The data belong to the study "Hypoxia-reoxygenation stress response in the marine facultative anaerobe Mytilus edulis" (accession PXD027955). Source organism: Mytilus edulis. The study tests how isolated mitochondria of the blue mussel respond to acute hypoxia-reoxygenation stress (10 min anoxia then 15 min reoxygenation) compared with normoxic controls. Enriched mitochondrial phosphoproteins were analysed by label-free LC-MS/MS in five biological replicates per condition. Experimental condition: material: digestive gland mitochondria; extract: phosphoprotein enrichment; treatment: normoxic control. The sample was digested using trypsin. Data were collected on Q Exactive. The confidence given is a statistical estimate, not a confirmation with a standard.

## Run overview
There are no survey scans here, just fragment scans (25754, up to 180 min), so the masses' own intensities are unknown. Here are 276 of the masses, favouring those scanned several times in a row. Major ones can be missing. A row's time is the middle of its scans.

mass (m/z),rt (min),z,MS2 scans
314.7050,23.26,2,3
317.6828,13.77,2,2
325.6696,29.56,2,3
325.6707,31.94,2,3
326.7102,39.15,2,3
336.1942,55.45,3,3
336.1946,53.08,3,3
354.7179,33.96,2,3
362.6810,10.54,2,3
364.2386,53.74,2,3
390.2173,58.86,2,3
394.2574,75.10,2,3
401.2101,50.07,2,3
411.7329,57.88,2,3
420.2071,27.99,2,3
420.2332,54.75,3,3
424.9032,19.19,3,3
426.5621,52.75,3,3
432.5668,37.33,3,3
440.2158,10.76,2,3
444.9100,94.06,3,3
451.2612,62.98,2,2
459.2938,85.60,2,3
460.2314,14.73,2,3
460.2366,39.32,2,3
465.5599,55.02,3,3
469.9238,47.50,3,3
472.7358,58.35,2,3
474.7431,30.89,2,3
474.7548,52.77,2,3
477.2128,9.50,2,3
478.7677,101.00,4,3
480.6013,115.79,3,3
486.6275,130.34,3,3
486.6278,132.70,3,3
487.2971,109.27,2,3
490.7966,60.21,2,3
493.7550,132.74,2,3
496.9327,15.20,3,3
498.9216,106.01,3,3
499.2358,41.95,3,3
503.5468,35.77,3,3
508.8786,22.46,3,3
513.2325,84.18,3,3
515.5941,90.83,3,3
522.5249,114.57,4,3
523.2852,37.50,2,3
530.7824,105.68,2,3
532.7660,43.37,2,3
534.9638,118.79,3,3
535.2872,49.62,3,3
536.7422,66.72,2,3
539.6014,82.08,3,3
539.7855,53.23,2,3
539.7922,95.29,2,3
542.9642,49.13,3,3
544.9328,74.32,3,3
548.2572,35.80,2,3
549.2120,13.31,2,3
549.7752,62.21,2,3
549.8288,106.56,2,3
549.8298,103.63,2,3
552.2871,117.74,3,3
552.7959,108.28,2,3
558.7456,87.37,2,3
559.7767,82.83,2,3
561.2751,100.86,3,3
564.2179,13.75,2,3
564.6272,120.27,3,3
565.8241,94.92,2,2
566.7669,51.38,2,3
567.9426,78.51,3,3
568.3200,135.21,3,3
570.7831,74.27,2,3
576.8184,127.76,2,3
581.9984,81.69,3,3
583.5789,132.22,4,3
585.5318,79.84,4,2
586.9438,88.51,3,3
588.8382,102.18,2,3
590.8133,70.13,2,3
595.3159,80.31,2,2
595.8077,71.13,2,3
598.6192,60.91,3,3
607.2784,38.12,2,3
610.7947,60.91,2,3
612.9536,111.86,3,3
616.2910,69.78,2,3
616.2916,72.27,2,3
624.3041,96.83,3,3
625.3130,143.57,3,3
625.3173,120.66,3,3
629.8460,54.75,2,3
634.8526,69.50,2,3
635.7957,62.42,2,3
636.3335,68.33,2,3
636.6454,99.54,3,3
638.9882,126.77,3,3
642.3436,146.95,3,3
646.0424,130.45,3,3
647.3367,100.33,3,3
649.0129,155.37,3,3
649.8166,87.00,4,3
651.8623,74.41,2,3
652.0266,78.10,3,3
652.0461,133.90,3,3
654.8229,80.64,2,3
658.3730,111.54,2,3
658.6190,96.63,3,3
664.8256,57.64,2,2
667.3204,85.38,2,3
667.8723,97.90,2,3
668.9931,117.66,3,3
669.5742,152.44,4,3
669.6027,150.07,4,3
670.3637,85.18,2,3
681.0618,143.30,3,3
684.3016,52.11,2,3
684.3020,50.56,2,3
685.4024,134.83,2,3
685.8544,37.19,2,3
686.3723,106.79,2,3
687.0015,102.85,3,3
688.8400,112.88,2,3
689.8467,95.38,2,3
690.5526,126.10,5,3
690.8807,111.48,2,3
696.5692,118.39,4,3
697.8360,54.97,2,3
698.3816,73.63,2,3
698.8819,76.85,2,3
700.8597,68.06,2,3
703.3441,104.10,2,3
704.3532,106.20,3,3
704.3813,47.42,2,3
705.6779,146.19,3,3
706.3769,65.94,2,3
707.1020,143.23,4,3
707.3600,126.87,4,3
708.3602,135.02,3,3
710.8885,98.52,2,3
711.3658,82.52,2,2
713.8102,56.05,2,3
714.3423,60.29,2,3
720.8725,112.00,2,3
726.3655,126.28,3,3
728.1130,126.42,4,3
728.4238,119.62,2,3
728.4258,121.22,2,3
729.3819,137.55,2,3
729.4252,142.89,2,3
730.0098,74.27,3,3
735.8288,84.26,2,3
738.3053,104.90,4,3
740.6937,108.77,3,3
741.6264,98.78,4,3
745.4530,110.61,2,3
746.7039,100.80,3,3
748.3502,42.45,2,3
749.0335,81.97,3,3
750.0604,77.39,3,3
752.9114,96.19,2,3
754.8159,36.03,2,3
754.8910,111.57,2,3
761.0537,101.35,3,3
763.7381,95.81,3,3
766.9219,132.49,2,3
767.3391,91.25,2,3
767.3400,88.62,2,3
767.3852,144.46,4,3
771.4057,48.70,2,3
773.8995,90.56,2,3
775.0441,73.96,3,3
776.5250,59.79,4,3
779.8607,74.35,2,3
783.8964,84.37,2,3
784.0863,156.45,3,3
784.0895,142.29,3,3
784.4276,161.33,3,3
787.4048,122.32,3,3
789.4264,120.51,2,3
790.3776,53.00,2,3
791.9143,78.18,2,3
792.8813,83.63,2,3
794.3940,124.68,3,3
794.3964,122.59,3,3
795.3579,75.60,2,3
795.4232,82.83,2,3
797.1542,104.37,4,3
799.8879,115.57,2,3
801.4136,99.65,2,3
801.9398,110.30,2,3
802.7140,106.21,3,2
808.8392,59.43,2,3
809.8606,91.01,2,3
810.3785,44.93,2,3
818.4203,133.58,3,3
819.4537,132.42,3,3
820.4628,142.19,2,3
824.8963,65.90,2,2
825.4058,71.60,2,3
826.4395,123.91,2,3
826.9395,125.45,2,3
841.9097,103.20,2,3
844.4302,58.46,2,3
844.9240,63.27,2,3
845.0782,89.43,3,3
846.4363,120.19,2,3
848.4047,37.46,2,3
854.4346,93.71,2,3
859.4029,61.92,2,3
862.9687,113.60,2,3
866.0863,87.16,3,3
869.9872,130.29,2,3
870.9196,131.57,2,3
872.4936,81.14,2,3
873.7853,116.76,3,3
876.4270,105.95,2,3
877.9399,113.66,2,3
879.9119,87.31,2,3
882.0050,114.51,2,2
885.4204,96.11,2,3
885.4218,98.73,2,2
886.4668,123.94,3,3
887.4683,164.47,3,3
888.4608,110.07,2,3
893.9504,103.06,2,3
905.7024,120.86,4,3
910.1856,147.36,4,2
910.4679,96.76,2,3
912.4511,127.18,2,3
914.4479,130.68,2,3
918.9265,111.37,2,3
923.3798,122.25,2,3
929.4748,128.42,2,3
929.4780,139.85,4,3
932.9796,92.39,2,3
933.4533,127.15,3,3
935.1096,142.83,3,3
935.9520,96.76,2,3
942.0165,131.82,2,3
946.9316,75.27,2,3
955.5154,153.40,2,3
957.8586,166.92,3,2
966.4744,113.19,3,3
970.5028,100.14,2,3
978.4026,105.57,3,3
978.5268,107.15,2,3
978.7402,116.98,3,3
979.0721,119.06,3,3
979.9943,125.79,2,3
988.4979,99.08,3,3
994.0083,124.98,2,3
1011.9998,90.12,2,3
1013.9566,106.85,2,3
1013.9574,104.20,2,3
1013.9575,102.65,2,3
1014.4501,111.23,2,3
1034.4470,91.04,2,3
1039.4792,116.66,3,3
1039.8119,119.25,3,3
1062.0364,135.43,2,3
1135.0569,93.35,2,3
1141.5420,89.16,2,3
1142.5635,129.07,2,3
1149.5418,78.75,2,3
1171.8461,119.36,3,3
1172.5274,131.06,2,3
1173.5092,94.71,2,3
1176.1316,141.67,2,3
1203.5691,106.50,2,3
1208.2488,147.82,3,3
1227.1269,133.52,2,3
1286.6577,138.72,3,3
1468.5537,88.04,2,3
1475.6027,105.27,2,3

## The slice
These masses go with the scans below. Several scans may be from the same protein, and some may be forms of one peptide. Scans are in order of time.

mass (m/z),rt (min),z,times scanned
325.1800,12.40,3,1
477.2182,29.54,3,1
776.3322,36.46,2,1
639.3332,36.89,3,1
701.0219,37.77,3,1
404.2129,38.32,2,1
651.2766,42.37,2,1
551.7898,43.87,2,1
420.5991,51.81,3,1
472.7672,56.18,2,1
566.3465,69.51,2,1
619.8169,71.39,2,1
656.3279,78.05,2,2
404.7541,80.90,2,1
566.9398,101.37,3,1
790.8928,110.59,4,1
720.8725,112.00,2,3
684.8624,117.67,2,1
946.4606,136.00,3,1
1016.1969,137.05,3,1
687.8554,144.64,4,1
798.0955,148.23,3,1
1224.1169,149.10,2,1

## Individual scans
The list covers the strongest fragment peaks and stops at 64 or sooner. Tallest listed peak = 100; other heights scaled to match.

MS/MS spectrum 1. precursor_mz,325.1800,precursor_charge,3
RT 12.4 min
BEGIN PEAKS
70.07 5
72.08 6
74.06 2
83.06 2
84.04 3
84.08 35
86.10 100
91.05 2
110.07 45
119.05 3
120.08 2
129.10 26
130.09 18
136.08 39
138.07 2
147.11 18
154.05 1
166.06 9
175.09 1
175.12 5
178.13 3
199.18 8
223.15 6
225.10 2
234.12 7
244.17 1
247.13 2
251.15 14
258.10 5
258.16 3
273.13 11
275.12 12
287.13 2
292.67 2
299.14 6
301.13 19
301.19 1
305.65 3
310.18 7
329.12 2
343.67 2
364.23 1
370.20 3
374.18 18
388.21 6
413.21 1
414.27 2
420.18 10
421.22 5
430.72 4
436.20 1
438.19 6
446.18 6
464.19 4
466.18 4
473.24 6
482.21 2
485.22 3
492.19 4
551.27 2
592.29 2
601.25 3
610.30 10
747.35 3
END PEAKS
Matched peaks: y1 = 147.11; y1++ = 74.06; y2 = 310.18; y3 = 473.24; y4 = 610.30; y4++ = 305.65; y5 = 747.35; y5++ = 374.18; y6++ = 430.72; b3 = 364.23; b4++ = 251.15; y1-H2O = 129.10; y1-NH3 = 130.09; y4-H2O = 592.29; a2 = 199.18; internal-HH-CO = 247.13; internal-HY-CO = 273.13; internal-HH = 275.12; internal-HY = 301.13; internal-LHH = 388.21; internal-HHY = 438.19; internal-HYY = 464.19; internal-LHHY = 551.27; internal-HHYY = 601.25; imm K-NH3 = 84.08; imm L/I = 86.10; imm H = 110.07; imm Y = 136.08
Potential peptides:
1. LLHHYYK | 99%

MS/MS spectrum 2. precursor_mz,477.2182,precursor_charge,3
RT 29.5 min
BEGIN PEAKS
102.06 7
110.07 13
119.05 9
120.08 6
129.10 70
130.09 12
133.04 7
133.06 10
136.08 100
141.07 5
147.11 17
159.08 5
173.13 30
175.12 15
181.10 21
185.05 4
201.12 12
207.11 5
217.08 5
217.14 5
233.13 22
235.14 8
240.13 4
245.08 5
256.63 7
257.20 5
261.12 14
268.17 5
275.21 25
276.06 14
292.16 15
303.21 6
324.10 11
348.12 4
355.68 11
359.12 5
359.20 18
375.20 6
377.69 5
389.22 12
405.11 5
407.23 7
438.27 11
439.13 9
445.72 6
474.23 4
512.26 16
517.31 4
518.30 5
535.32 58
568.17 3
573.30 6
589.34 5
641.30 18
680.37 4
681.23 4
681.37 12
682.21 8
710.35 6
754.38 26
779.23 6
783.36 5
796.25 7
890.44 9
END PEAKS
Matched peaks: y1 = 147.11; y2 = 275.21; y3 = 438.27; y4 = 535.32; y4++ = 268.17; b2 = 324.10; b3 = 439.13; b4 = 568.17; b5 = 682.21; b6 = 796.25; y1-H2O = 129.10; y1-NH3 = 130.09; y2-H2O = 257.20; b6-NH3 = 779.23; internal-DEN = 359.12; internal-PYK = 389.22; internal-C[Carbamidomethyl]DE = 405.11; imm E = 102.06; imm C(cam) = 133.04; imm Y = 136.08
Potential peptides:
1. YC[Carbamidomethyl]DENNVPYKK | 99%
Probable co-eluting peptide: SLLEHAER [z=2] - y1 = 175.12; b2 = 201.12; y3 = 375.20; y4 = 512.26; y5 = 641.30; y6 = 754.38

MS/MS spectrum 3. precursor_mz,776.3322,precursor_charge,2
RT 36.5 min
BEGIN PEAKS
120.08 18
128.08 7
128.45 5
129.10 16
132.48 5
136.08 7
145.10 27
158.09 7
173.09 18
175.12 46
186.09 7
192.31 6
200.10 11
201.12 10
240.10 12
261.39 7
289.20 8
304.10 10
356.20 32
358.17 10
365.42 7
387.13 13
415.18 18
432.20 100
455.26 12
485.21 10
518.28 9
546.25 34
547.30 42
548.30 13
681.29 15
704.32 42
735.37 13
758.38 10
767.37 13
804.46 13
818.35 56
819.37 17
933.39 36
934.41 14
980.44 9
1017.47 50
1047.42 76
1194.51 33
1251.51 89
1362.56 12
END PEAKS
Matched peaks: y1 = 175.12; y3 = 432.20; y4 = 546.25; y6 = 704.32; y7 = 818.35; y8 = 933.39; y9 = 1047.42; y10 = 1194.51; y11 = 1251.51; b2 = 173.09; b4 = 358.17; y1-NH3 = 158.09; y3-NH3 = 415.18; y12-NH3 = 1362.56; y12-H2O++ = 681.29; a2 = 145.10; internal-QG = 186.09; internal-AQ = 200.10; imm F = 120.08
Potential peptides:
1. TAQGFNDNSANPC[Carbamidomethyl]R | 99%

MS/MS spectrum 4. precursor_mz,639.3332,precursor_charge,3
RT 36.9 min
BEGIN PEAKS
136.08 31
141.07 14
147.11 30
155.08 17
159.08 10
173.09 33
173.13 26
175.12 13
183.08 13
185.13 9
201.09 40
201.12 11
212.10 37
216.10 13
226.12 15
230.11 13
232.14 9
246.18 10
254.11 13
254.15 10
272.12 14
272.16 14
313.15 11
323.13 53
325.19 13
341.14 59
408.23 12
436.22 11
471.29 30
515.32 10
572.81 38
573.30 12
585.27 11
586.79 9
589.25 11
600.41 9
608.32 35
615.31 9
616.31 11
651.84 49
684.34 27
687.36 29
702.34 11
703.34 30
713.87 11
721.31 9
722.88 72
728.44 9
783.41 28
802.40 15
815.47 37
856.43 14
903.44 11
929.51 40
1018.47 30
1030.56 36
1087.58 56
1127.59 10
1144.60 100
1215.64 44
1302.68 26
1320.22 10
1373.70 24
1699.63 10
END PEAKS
Matched peaks: y1 = 147.11; y2 = 246.18; y4 = 471.29; y6 = 728.44; y7 = 815.47; y8 = 929.51; y9 = 1030.56; y10 = 1087.58; y11 = 1144.60; y11++ = 572.81; y12 = 1215.64; y12++ = 608.32; y13 = 1302.68; y13++ = 651.84; y14 = 1373.70; y14++ = 687.36; y15++ = 722.88; b2 = 201.09; b3 = 272.12; y11-NH3 = 1127.59; y15-H2O++ = 713.87; b2-H2O = 183.08; b3-H2O = 254.11; b4-H2O = 341.14; a2 = 173.09; internal-AS-H2O = 141.07; internal-AS = 159.08; internal-SI-CO = 173.13; internal-IA = 185.13; internal-SI = 201.12; internal-AAS-H2O = 212.10; internal-TN = 216.10; internal-PQ = 226.12; internal-AAS = 230.11; internal-ASI-H2O = 254.15; internal-ASI = 272.16; internal-PQV = 325.19
Potential peptides:
1. EAASIAASAGGTNSTRPQVK | 99%

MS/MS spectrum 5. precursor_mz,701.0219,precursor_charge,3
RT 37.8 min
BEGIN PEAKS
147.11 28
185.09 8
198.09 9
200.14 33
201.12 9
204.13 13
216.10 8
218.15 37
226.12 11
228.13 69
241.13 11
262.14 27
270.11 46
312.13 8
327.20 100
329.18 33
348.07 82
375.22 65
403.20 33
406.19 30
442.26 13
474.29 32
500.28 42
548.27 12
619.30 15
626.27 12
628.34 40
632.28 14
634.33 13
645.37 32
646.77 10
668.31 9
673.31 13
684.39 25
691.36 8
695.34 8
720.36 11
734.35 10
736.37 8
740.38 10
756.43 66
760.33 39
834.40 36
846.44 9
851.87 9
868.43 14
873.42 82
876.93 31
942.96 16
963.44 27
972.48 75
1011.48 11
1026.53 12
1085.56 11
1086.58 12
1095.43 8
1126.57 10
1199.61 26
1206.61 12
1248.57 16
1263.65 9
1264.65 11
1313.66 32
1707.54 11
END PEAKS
Matched peaks: y1 = 147.11; y2 = 218.15; y5 = 548.27; y6 = 619.30; y7 = 720.36; y8 = 834.40; y9 = 963.44; y12 = 1248.57; y13++ = 673.31; b4 = 500.28; b5 = 628.34; b6 = 756.43; b11++ = 634.33; b12++ = 691.36; y2-H2O = 200.14; y2-NH3 = 201.12; b2-NH3 = 241.13; precursor-NH3+++ = 695.34; internal-PGD = 270.11
Potential peptides:
1. TRIEQKPGDLENTANTDAK | 99%

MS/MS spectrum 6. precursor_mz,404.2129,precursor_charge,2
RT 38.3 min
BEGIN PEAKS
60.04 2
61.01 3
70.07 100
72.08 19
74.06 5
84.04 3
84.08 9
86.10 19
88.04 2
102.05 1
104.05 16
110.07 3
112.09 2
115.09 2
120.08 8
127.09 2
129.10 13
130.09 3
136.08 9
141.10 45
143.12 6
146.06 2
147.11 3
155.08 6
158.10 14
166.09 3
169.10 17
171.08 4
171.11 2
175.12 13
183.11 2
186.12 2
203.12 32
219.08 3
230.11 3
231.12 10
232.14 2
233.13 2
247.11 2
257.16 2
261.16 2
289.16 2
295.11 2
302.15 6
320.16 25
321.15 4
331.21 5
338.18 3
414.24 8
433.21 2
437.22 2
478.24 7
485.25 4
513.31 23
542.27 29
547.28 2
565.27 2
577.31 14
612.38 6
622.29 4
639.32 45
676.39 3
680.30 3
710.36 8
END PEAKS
Matched peaks: y1 = 175.12; y2 = 232.14; y3 = 331.21; y4 = 478.24; y5 = 577.31; y5++ = 289.16; y6 = 676.39; b2 = 231.12; y4-CH4SO = 414.24; y5-CH4SO = 513.31; y5-CH4SO++ = 257.16; y6-CH4SO = 612.38; a2 = 203.12; imm V = 72.08; imm M = 104.05; imm R-NH3 = 112.09
Potential peptides:
1. MVVM[Oxidation]VGR | 95%
Probable co-eluting peptide: PAPGFYR [z=2] - b2 = 169.10; y2 = 338.18; y3 = 485.25; y4 = 542.27; y5 = 639.32; y6 = 710.36

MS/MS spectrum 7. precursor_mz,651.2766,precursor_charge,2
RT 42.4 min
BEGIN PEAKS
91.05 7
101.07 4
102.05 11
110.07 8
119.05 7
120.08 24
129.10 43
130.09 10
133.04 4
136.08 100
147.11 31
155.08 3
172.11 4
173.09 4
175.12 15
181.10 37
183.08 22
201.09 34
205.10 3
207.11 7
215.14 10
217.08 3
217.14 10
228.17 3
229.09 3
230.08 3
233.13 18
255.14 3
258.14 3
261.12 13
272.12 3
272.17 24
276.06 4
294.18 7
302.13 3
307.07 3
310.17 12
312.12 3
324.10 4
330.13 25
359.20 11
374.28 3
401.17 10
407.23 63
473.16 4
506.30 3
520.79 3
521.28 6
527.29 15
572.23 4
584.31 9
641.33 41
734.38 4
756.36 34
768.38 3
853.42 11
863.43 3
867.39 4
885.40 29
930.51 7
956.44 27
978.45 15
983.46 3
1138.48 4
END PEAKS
Against scan 2, the neutral mass is about 128.09 Da lighter. Shared peaks include scan 2's b2 and y1. Moved by the same mass: that scan's y3 to 310.17 (y2 here), y4 to 407.23 (y3 here).
Matched peaks: y1 = 147.11; y2 = 310.17; y3 = 407.23; y4 = 506.30; y6 = 734.38; y7 = 863.43; y8 = 978.45; y9 = 1138.48; b2 = 324.10; y1-H2O = 129.10; y1-NH3 = 130.09; internal-DENN = 473.16; imm E = 102.05; imm C(cam) = 133.04; imm Y = 136.08
Potential peptides:
1. YC[Carbamidomethyl]DENNVPYK | 99%

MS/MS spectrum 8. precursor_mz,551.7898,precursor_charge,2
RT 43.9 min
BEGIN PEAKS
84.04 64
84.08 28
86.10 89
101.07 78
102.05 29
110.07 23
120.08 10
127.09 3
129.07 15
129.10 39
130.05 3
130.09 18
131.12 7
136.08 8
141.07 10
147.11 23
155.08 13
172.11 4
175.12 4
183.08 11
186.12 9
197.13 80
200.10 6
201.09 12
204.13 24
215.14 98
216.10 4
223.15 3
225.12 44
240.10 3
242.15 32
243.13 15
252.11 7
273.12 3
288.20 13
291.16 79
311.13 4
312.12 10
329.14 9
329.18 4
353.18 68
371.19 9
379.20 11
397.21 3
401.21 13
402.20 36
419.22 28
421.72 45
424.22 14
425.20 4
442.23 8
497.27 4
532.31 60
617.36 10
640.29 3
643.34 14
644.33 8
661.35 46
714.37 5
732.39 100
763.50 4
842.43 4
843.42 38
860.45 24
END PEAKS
Matched peaks: y1 = 147.11; y2 = 204.13; y3 = 291.16; y4 = 419.22; y5 = 532.31; y6 = 661.35; y7 = 732.39; y8 = 860.45; b2 = 243.13; b3 = 371.19; b4 = 442.23; y1-H2O = 129.10; y1-NH3 = 130.09; y2-H2O = 186.12; y4-H2O = 401.21; y4-NH3 = 402.20; y6-H2O = 643.34; y8-H2O = 842.43; y8-NH3 = 843.42; y8-H2O++ = 421.72; b2-H2O = 225.12; b3-H2O = 353.18; b4-H2O = 424.22; b4-NH3 = 425.20; a1 = 102.05; a2 = 215.14; internal-QA-CO = 172.11; internal-AE-H2O = 183.08; internal-QA = 200.10; internal-AE = 201.09; internal-QS = 216.10; internal-LQ = 242.15; internal-QSG = 273.12; internal-QAE-H2O = 311.13; internal-QAE = 329.14; internal-LQS = 329.18; imm E-H2O = 84.04; imm K-NH3 = 84.08; imm L/I = 86.10; imm Q = 101.07
Potential peptides:
1. ELQAELQSGK | 99%

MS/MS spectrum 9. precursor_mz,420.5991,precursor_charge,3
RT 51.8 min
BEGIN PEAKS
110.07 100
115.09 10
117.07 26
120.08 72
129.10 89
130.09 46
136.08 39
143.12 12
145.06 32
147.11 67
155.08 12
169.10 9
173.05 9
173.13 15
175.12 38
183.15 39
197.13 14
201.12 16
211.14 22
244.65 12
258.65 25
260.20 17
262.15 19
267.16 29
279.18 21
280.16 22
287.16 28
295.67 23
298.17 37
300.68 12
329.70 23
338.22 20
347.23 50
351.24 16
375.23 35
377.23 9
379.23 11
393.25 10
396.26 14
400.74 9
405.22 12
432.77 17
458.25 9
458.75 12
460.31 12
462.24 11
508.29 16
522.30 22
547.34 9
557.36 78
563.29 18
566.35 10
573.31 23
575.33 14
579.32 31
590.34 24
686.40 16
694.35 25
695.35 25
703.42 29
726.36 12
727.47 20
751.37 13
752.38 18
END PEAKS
Matched peaks: y1 = 147.11; y2 = 260.20; y3 = 347.23; y4 = 460.31; y5 = 557.36; y5++ = 279.18; y7 = 727.47; y8++ = 432.77; y11++ = 566.35; b4 = 396.26; b5++ = 267.16; b6 = 590.34; b6++ = 295.67; b7 = 703.42; b8++ = 400.74; y1-H2O = 129.10; y1-NH3 = 130.09; b2-NH3 = 169.10; b4-NH3 = 379.23; b5-NH3++ = 258.65; b6-NH3 = 573.31; b6-NH3++ = 287.16; b7-NH3 = 686.40; internal-GP = 155.08; internal-IS-CO = 173.13; internal-PL-CO = 183.15; internal-IS = 201.12; internal-PL = 211.14; internal-PIS-H2O = 280.16; internal-PIS = 298.17; internal-GPLH = 405.22; imm H = 110.07
Potential peptides:
1. KGPLHGIPISLK | 99%

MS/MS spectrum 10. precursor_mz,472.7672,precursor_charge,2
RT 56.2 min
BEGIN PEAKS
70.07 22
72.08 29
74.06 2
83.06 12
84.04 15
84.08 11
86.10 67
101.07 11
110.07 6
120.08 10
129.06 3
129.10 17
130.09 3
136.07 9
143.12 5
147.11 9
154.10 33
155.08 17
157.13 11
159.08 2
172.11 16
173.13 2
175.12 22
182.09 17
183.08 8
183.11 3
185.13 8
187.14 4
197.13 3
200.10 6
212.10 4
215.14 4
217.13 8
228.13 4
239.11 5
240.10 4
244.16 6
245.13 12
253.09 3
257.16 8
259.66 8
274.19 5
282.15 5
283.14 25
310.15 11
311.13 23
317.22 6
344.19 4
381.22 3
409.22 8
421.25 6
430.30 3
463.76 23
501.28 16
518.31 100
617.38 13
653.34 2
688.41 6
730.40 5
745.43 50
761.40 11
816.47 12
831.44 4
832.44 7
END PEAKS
Matched peaks: y1 = 175.12; y2 = 274.19; y3 = 421.25; y4 = 518.31; y4++ = 259.66; y5 = 617.38; y6 = 688.41; y7 = 745.43; y8 = 816.47; b2 = 200.10; y2-NH3 = 257.16; y4-NH3 = 501.28; b2-H2O = 182.09; b2-NH3 = 183.08; b3-H2O = 239.11; b3-NH3 = 240.10; b4-H2O = 310.15; b4-NH3 = 311.13; b5-H2O = 409.22; b7-H2O = 653.34; a1 = 101.07; a2 = 172.11; precursor-H2O++ = 463.76; internal-AG = 129.06; internal-VP = 197.13; internal-PF-CO = 217.13; internal-GAV = 228.13; internal-PF = 245.13; internal-VPF = 344.19; imm P = 70.07; imm V = 72.08; imm Q-NH3 = 84.04; imm F = 120.08
Potential peptides:
1. QAGAVPFVR | 99%

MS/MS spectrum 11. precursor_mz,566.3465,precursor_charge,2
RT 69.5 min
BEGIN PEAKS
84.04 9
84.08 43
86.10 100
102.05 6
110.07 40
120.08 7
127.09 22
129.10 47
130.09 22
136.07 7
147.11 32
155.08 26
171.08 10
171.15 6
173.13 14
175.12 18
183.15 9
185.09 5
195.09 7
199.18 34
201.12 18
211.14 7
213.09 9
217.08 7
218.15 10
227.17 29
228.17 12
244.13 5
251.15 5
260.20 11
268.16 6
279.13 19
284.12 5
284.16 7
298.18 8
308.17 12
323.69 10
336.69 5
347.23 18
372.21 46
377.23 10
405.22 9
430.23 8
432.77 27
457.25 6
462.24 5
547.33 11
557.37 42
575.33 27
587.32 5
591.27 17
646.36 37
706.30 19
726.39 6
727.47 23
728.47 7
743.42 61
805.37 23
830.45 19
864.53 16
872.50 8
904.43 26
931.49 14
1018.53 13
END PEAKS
Against scan 9, the neutral mass is about 128.10 Da lighter. The peaks in common include scan 9's y1, y2, y3, y5, y7 and y8++. Moved by the same mass, divided by the ion's charge: scan 9's b4 to 268.16 (b3 here), b6 to 462.24 (b5 here), b7 to 575.33 (b6 here), b8++ to 336.69 (b7++ here).
Matched peaks: y1 = 147.11; y2 = 260.20; y3 = 347.23; y5 = 557.37; y7 = 727.47; y8 = 864.53; y8++ = 432.77; b2 = 155.08; b3 = 268.16; b4 = 405.22; b5 = 462.24; b6 = 575.33; b7++ = 336.69; b9 = 872.50; y1-H2O = 129.10; y1-NH3 = 130.09; a2 = 127.09; a4 = 377.23; a6 = 547.33; internal-PIS = 298.18; internal-LHG = 308.17; imm K-NH3 = 84.08; imm L/I = 86.10; imm H = 110.07
Potential peptides:
1. GPLHGIPISLK | 99%
Probable co-eluting peptide: LLVVDAETDR [z=2] - y1 = 175.12; b2 = 227.17; y5 = 591.27; y6 = 706.30; y7 = 805.37; y8 = 904.43

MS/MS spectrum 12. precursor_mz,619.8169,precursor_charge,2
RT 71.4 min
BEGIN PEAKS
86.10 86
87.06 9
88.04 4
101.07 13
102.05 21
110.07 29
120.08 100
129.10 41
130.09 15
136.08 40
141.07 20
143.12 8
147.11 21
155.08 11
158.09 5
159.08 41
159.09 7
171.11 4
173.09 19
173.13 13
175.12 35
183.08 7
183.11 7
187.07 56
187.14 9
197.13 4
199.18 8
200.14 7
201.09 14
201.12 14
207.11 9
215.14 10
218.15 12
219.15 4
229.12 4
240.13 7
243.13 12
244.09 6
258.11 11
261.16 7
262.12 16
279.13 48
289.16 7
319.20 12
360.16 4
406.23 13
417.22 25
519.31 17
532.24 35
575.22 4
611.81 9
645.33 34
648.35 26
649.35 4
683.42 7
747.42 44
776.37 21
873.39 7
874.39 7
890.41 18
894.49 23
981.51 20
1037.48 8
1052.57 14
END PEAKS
Matched peaks: y1 = 147.11; y2 = 218.15; y3 = 319.20; y4 = 406.23; y5 = 519.31; y6 = 648.35; y7 = 747.42; y8 = 894.49; y10 = 1052.57; b2 = 187.07; b3 = 258.11; y1-H2O = 129.10; y1-NH3 = 130.09; y2-H2O = 200.14; y2-NH3 = 201.12; a2 = 159.08; internal-TA-H2O = 155.08; internal-TA = 173.09; internal-EA-H2O = 183.08; internal-EA = 201.09; internal-EL-CO = 215.14; internal-VE = 229.12; internal-EL = 243.13; imm L/I = 86.10; imm E = 102.05; imm F = 120.08
Potential peptides:
1. GEASFVELSTAK | 99%

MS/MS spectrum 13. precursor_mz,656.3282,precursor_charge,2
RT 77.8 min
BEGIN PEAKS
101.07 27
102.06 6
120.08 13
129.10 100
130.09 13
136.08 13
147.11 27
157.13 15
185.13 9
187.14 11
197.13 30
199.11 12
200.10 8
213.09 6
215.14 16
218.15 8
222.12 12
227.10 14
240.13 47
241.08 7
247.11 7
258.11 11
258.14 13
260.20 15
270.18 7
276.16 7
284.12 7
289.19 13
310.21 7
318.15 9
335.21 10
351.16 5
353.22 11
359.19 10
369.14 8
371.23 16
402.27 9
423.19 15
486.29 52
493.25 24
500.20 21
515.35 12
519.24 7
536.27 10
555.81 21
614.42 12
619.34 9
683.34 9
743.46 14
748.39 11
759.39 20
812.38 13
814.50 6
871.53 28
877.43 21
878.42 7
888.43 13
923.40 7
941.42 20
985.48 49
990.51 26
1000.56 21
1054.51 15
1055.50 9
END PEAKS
Matched peaks: y1 = 147.11; y2 = 276.16; y3 = 423.19; y4 = 536.27; y5 = 683.34; y6 = 812.38; y7 = 941.42; y8 = 1054.51; b2 = 258.14; b3 = 371.23; y1-H2O = 129.10; y1-NH3 = 130.09; y3-CH4SO = 359.19; y4-NH3 = 519.24; y5-CH4SO = 619.34; y6-CH4SO = 748.39; y7-CH4SO = 877.43; y8-CH4SO = 990.51; b2-H2O = 240.13; b3-H2O = 353.22; a1 = 102.06; imm F = 120.08
Potential peptides:
1. EKLEEFLM[Oxidation]EK | 99%
Probable co-eluting peptide: LAQEGAEVLLAAK [z=2] - b2 = 185.13; y2 = 218.15; y3 = 289.19; y4 = 402.27; y5 = 515.35; y6 = 614.42; y7 = 743.46; y8 = 814.50; y9 = 871.53; y10 = 1000.56

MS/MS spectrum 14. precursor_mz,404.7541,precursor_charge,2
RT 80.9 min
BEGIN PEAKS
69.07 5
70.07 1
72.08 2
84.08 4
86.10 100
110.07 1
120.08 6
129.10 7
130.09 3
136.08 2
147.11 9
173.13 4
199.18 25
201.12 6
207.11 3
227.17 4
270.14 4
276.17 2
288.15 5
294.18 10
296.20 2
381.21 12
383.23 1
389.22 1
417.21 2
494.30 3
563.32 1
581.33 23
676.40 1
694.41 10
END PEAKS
Matched peaks: y1 = 147.11; y2 = 294.18; y3 = 381.21; y4 = 494.30; y5 = 581.33; y6 = 694.41; b2 = 227.17; y1-H2O = 129.10; y1-NH3 = 130.09; y2-H2O = 276.17; y5-H2O = 563.32; y6-H2O = 676.40; b3-H2O = 296.20; a2 = 199.18; internal-LS-CO = 173.13; internal-LS = 201.12; internal-SLS-H2O = 270.14; internal-SLS = 288.15; imm K-NH3 = 84.08; imm L/I = 86.10; imm F = 120.08
Potential peptides:
1. ILSLSFK selected as M+1 | 99%

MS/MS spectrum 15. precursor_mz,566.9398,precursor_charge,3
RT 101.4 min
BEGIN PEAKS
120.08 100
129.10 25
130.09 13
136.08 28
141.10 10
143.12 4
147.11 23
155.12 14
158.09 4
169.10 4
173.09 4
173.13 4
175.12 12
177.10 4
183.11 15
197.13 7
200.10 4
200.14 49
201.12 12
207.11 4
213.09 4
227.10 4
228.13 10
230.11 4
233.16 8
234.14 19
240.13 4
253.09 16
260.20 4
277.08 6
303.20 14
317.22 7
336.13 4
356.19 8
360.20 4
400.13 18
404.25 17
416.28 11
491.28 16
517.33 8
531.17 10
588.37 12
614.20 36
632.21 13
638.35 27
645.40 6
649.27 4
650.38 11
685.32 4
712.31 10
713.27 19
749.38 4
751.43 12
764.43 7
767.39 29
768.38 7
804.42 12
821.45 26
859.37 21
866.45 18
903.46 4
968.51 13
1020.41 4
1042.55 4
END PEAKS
Matched peaks: y1 = 147.11; y3 = 303.20; y4 = 416.28; y6 = 650.38; y7 = 764.43; y8 = 821.45; y9 = 968.51; b2 = 253.09; b3 = 400.13; b4 = 531.17; b5 = 632.21; y1-H2O = 129.10; y1-NH3 = 130.09; y8-NH3 = 804.42; b3-CH4SO = 336.13; b5-H2O = 614.20; b6-H2O = 713.27; internal-TV-CO = 173.13; internal-TV-H2O = 183.11; internal-TV = 201.12; imm F = 120.08
Potential peptides:
1. DHM[Oxidation]MTVFGNSFLGVK | 95%
Probable co-eluting peptide: NIQAEEM[Oxidation]VEFSSGLK [z=3] - b2 = 228.13; y2 = 260.20; y3 = 317.22; b3 = 356.19; y4 = 404.25; y5 = 491.28; y6 = 638.35; y7 = 767.39; y8 = 866.45

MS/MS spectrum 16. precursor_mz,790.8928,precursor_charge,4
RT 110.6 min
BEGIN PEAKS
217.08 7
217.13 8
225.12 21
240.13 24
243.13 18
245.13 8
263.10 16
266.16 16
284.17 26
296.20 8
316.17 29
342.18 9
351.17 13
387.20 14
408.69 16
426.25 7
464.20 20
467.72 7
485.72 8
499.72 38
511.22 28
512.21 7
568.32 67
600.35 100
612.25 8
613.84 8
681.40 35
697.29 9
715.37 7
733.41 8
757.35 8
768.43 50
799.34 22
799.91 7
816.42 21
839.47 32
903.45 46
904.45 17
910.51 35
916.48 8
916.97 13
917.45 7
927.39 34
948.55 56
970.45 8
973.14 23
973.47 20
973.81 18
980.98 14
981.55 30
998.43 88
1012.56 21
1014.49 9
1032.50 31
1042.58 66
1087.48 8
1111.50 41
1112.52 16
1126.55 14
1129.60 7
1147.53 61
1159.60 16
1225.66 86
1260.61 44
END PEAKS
Matched peaks: y2 = 284.17; y5 = 568.32; y6 = 681.40; y7 = 768.43; y8 = 839.47; y9 = 910.51; y10 = 981.55; y12 = 1225.66; y17++ = 916.48; y18++ = 980.98; y26+++ = 973.14; b2 = 243.13; y2-H2O = 266.16; y14-NH3++ = 733.41; b2-H2O = 225.12; b5-H2O = 511.22; b6-H2O = 697.29; internal-PFA = 316.17; internal-PFAA = 387.20
Potential peptides:
1. ELGNDWQDKLESFDEKPFAAASIGQVHK selected as M+1 | 90%

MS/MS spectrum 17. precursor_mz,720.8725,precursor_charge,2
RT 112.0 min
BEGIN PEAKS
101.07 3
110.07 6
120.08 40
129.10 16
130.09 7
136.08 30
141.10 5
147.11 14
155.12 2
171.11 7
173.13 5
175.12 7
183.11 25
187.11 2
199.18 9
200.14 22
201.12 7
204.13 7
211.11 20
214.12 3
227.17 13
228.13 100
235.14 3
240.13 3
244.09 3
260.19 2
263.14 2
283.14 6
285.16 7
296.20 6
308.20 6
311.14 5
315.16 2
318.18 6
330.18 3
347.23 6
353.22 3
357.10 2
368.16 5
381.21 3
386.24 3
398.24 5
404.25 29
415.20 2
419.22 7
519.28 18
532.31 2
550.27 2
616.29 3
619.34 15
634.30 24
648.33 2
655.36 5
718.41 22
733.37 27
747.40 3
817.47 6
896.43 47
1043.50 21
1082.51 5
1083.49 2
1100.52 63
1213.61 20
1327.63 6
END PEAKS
Matched peaks: y1 = 147.11; y2 = 260.19; y3 = 347.23; y4 = 404.25; y5 = 519.28; y6 = 634.30; y7 = 733.37; y8 = 896.43; y9 = 1043.50; y10 = 1100.52; y11 = 1213.61; b2 = 228.13; b4 = 398.24; y1-H2O = 129.10; y1-NH3 = 130.09; y4-H2O = 386.24; y6-H2O = 616.29; y10-H2O = 1082.51; y10-NH3 = 1083.49; b2-NH3 = 211.11; b4-NH3 = 381.21; a2 = 200.14; internal-IG = 171.11; internal-SL-CO = 173.13; internal-SL-H2O = 183.11; internal-SL = 201.12; internal-YV-CO = 235.14; internal-YV = 263.14; internal-FY-CO = 283.14; internal-NIG = 285.16; internal-FY = 311.14; internal-IGF = 318.18; internal-GFY = 368.16; imm F = 120.08; imm Y = 136.08
Potential peptides:
1. LNIGFYVDDGSLK | 99%

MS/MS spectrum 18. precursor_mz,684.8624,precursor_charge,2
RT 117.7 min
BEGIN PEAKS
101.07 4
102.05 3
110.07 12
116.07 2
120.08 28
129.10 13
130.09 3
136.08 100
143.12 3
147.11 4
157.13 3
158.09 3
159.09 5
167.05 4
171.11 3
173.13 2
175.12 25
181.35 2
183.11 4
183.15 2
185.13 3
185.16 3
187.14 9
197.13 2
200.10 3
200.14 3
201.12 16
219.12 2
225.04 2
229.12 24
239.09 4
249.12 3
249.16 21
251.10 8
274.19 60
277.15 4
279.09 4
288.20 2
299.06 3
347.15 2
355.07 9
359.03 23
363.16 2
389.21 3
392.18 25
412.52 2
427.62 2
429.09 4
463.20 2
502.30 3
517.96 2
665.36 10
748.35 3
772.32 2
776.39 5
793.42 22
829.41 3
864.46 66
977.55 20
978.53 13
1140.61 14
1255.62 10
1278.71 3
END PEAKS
Matched peaks: y1 = 175.12; y2 = 274.19; y3 = 389.21; y4 = 502.30; y5 = 665.36; y6 = 793.42; y7 = 864.46; y8 = 977.55; y9 = 1140.61; y10 = 1255.62; b2 = 229.12; b3 = 392.18; y1-NH3 = 158.09; y6-NH3 = 776.39; a2 = 201.12; internal-IA-CO = 157.13; internal-IA = 185.13; internal-AQ = 200.10; internal-YI-CO = 249.16; internal-DY-CO = 251.10; internal-YI = 277.15; internal-DY = 279.09; internal-AQY = 363.16; imm Q = 101.07; imm Y = 136.08
Potential peptides:
1. IDYIAQYLDVR | 99%

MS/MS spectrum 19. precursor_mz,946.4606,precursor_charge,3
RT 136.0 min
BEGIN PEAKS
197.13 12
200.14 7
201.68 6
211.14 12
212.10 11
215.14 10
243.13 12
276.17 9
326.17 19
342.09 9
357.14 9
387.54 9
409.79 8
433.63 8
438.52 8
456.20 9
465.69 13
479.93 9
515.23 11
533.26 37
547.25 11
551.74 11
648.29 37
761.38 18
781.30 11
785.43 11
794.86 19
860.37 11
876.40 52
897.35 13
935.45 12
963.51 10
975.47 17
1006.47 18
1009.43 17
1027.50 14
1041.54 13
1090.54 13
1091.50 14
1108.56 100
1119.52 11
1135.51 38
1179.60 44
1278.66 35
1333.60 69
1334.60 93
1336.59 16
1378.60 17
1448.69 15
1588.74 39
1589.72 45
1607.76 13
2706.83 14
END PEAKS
Matched peaks: y2 = 276.17; y4 = 533.26; y5 = 648.29; y6 = 761.38; y7 = 876.40; y8 = 975.47; y9 = 1135.51; y11 = 1378.60; y13 = 1588.74; y13++ = 794.86; b2 = 243.13; y16-H2O++ = 935.45; a2 = 215.14; internal-PLD = 326.17
Potential peptides:
1. EILTTEYVEGLPLDQC[Carbamidomethyl]VDLDQETR selected as M+1 | 90%

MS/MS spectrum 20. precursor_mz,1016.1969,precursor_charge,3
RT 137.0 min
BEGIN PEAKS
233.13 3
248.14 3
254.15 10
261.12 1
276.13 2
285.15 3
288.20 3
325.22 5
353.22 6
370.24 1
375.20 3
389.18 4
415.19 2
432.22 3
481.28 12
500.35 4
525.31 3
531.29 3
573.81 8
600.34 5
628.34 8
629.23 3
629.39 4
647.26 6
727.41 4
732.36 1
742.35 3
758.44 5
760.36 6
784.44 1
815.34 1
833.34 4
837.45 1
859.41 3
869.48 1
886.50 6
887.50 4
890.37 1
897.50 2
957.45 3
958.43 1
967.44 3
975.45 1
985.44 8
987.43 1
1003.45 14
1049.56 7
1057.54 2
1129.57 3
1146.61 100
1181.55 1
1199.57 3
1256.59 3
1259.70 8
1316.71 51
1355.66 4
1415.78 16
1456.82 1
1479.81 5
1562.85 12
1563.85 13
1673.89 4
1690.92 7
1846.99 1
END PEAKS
Matched peaks: y2 = 288.20; y4 = 500.35; y5 = 629.39; y6 = 758.44; y7 = 886.50; y8 = 1049.56; y9 = 1146.61; y9++ = 573.81; y10 = 1259.70; y11 = 1316.71; y12 = 1415.78; y13 = 1562.85; y14 = 1690.92; y16 = 1846.99; b7 = 833.34; b8 = 890.37; b9 = 1003.45; b11 = 1199.57; b12 = 1256.59; b13 = 1355.66; y3-NH3 = 370.24; y7-NH3 = 869.48; y9-NH3 = 1129.57; y14-NH3 = 1673.89; y14-NH3++ = 837.45; b5-H2O = 629.23; b7-H2O = 815.34; b9-H2O = 985.44; b11-H2O = 1181.55; a9 = 975.45; internal-PY-CO = 233.13; internal-QF-CO = 248.14; internal-PVG = 254.15; internal-PY = 261.12; internal-QF = 276.13; internal-GVQ = 285.15; internal-PVGV = 353.22; internal-VQF = 375.20; internal-PYQ = 389.18; internal-GVQF = 432.22; internal-PVGVQ = 481.28; internal-PVGVQF = 628.34; y13 isotope = 1563.85
Potential peptides:
1. ENC[Carbamidomethyl]KDSVGLPVGVQFVGLPYQEELVLR selected as M+1 | 99%

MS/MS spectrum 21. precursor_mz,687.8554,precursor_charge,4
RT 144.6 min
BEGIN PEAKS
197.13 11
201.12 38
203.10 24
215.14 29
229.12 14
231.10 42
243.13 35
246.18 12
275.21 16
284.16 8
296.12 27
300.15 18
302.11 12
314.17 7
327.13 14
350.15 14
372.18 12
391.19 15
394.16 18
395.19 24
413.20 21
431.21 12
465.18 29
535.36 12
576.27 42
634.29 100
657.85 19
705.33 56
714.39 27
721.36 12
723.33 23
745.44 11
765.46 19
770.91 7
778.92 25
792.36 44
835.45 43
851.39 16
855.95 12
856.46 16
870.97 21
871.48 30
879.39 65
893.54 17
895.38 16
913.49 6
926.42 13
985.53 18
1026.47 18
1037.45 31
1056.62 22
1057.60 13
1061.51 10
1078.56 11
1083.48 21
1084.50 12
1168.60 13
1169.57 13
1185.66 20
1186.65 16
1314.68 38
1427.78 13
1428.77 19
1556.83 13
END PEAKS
Matched peaks: y2 = 275.21; y4 = 535.36; y6 = 765.46; y7 = 893.54; y8 = 1056.62; y9 = 1185.66; y10 = 1314.68; y10++ = 657.85; y11 = 1427.78; y11++ = 714.39; y12 = 1556.83; y12++ = 778.92; y13++ = 835.45; y14++ = 870.97; b2 = 201.12; b4 = 431.21; b7 = 895.38; b3-H2O = 284.16; b4-H2O = 413.20; b5-H2O = 576.27; b9-H2O = 1061.51; internal-DLA = 300.15; internal-ALE = 314.17; internal-EIE = 372.18; internal-TEY = 394.16; internal-YWD = 465.18; y14++ isotope = 871.48
Potential peptides:
1. SITEYWDLALEIEEYKTEFLKK | 99%

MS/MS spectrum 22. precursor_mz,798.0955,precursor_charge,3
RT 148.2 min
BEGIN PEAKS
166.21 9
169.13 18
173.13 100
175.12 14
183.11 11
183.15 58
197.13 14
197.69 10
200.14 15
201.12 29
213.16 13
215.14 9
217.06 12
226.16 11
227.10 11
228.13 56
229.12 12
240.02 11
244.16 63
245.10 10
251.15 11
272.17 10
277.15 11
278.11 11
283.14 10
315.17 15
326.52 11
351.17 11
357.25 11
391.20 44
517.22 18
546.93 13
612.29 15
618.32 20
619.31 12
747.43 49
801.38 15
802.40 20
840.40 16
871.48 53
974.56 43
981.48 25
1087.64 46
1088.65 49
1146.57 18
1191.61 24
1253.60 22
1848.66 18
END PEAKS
Matched peaks: y2 = 244.16; y3 = 357.25; y6 = 747.43; y8 = 974.56; y9 = 1087.64; b2 = 201.12; b3 = 315.17; b5 = 517.22; y2-H2O = 226.16; b2-H2O = 183.11; b6-H2O = 612.29; a2 = 173.13; internal-NIY = 391.20; y9 isotope = 1088.65
Potential peptides:
1. SINSDINNLM[Oxidation]SVINIYNILPK selected as M+1 | 85%
2. another sequence or form | 15%

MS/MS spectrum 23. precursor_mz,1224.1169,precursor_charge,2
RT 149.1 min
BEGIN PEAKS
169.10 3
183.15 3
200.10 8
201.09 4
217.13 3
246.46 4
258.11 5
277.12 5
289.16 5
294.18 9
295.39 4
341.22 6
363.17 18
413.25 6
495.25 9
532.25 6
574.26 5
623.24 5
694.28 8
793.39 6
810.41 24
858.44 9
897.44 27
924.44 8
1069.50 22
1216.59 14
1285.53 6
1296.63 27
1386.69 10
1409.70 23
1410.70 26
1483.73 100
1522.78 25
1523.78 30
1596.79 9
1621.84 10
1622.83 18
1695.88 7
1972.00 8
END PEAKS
Matched peaks: y2 = 289.16; y4 = 532.25; y7 = 858.44; y10 = 1216.59; y12 = 1386.69; y13 = 1483.73; y14 = 1596.79; y15 = 1695.88; y17 = 1972.00; b2 = 200.10; b3 = 363.17
Potential peptides:
1. AQYIFEVLPGLGWDNLVNENR | 99%
Probable co-eluting peptide: AEGFSGYLVIINLGDSPFASNFK [z=2] - b2 = 201.09; b3 = 258.11; y2 = 294.18; y4 = 495.25; y7 = 810.41; y8 = 897.44; b9 = 924.44; y10 = 1069.50; y13 = 1409.70

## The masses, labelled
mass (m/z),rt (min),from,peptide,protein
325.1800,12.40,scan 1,LLHHYYK,fatty acid amide hydrolase (A0A8S3TKX3)
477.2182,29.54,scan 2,YC[Carbamidomethyl]DENNVPYKK,"L-2-hydroxyglutarate dehydrogenase, mitochondrial (A0A8S3TBA5)"
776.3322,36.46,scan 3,TAQGFNDNSANPC[Carbamidomethyl]R,beta-N-acetylhexosaminidase (A0A8S3S1X1)
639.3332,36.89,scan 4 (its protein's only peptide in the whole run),EAASIAASAGGTNSTRPQVK,Androglobin (A0A8S3S486) (rests on one peptide)
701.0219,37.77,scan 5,TRIEQKPGDLENTANTDAK,NRCAM (A0A8S3VFB3)
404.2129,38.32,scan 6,MVVM[Oxidation]VGR,fatty acid amide hydrolase (A0A8S3TKX3)
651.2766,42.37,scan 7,YC[Carbamidomethyl]DENNVPYK,"L-2-hydroxyglutarate dehydrogenase, mitochondrial (A0A8S3TBA5)"
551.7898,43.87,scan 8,ELQAELQSGK,fatty acid amide hydrolase (A0A8S3TKX3)
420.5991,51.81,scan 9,KGPLHGIPISLK,fatty acid amide hydrolase (A0A8S3TKX3)
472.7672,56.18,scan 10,QAGAVPFVR,fatty acid amide hydrolase (A0A8S3TKX3)
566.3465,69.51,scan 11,GPLHGIPISLK,fatty acid amide hydrolase (A0A8S3TKX3)
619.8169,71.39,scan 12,GEASFVELSTAK,NRCAM (A0A8S3VFB3)
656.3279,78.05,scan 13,EKLEEFLM[Oxidation]EK,fatty acid amide hydrolase (A0A8S3TKX3)
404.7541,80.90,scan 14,ILSLSFK selected as M+1,fatty acid amide hydrolase (A0A8S3TKX3)
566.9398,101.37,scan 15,DHM[Oxidation]MTVFGNSFLGVK,fatty acid amide hydrolase (A0A8S3TKX3)
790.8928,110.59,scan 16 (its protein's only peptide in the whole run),ELGNDWQDKLESFDEKPFAAASIGQVHK selected as M+1,ADCK (A0A8S3SXF7) (rests on one peptide)
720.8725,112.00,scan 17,LNIGFYVDDGSLK,fatty acid amide hydrolase (A0A8S3TKX3)
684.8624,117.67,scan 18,IDYIAQYLDVR,beta-N-acetylhexosaminidase (A0A8S3S1X1)
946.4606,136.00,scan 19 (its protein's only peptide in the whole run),EILTTEYVEGLPLDQC[Carbamidomethyl]VDLDQETR selected as M+1,ADCK (A0A8S3SXF7) (rests on one peptide)
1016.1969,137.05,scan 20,ENC[Carbamidomethyl]KDSVGLPVGVQFVGLPYQEELVLR selected as M+1,a variant or close relative of fatty acid amide hydrolase (A0A8S3TKX3)
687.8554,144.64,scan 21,SITEYWDLALEIEEYKTEFLKK,fatty acid amide hydrolase (A0A8S3TKX3)
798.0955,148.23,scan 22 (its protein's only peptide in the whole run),SINSDINNLM[Oxidation]SVINIYNILPK selected as M+1,ADCK (A0A8S3SXF7) (rests on one peptide)
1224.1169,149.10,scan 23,AQYIFEVLPGLGWDNLVNENR,MACPF domain-containing protein (A0A8S3VGB3)

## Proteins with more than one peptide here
- Scans 1, 6, 8, 9, 10, 11, 13, 14, 15, 17, 20 and 21: 12 peptides of fatty acid amide hydrolase (MEDL_43801, A0A8S3TKX3) or of its close relatives.
- Scans 2 and 7: 2 peptides of L-2-hydroxyglutarate dehydrogenase, mitochondrial (MEDL_41068, A0A8S3TBA5). These scans cover residues 63-73 of its 569 residues.
- Scans 3 and 18: 2 peptides of beta-N-acetylhexosaminidase (MEDL_28857, A0A8S3S1X1). These scans cover residues 48-58 and 515-528 of its 985 residues.
- Scans 5 and 12: 2 peptides of NRCAM (MEDL_67310, A0A8S3VFB3). These scans cover residues 1341-1359 and 1858-1869 of its 2237 residues.
- Scans 16, 19 and 22: 3 peptides of ADCK (MEDL_39351, A0A8S3SXF7). These scans cover residues 497-524, 545-565 and 619-642 of its 1038 residues.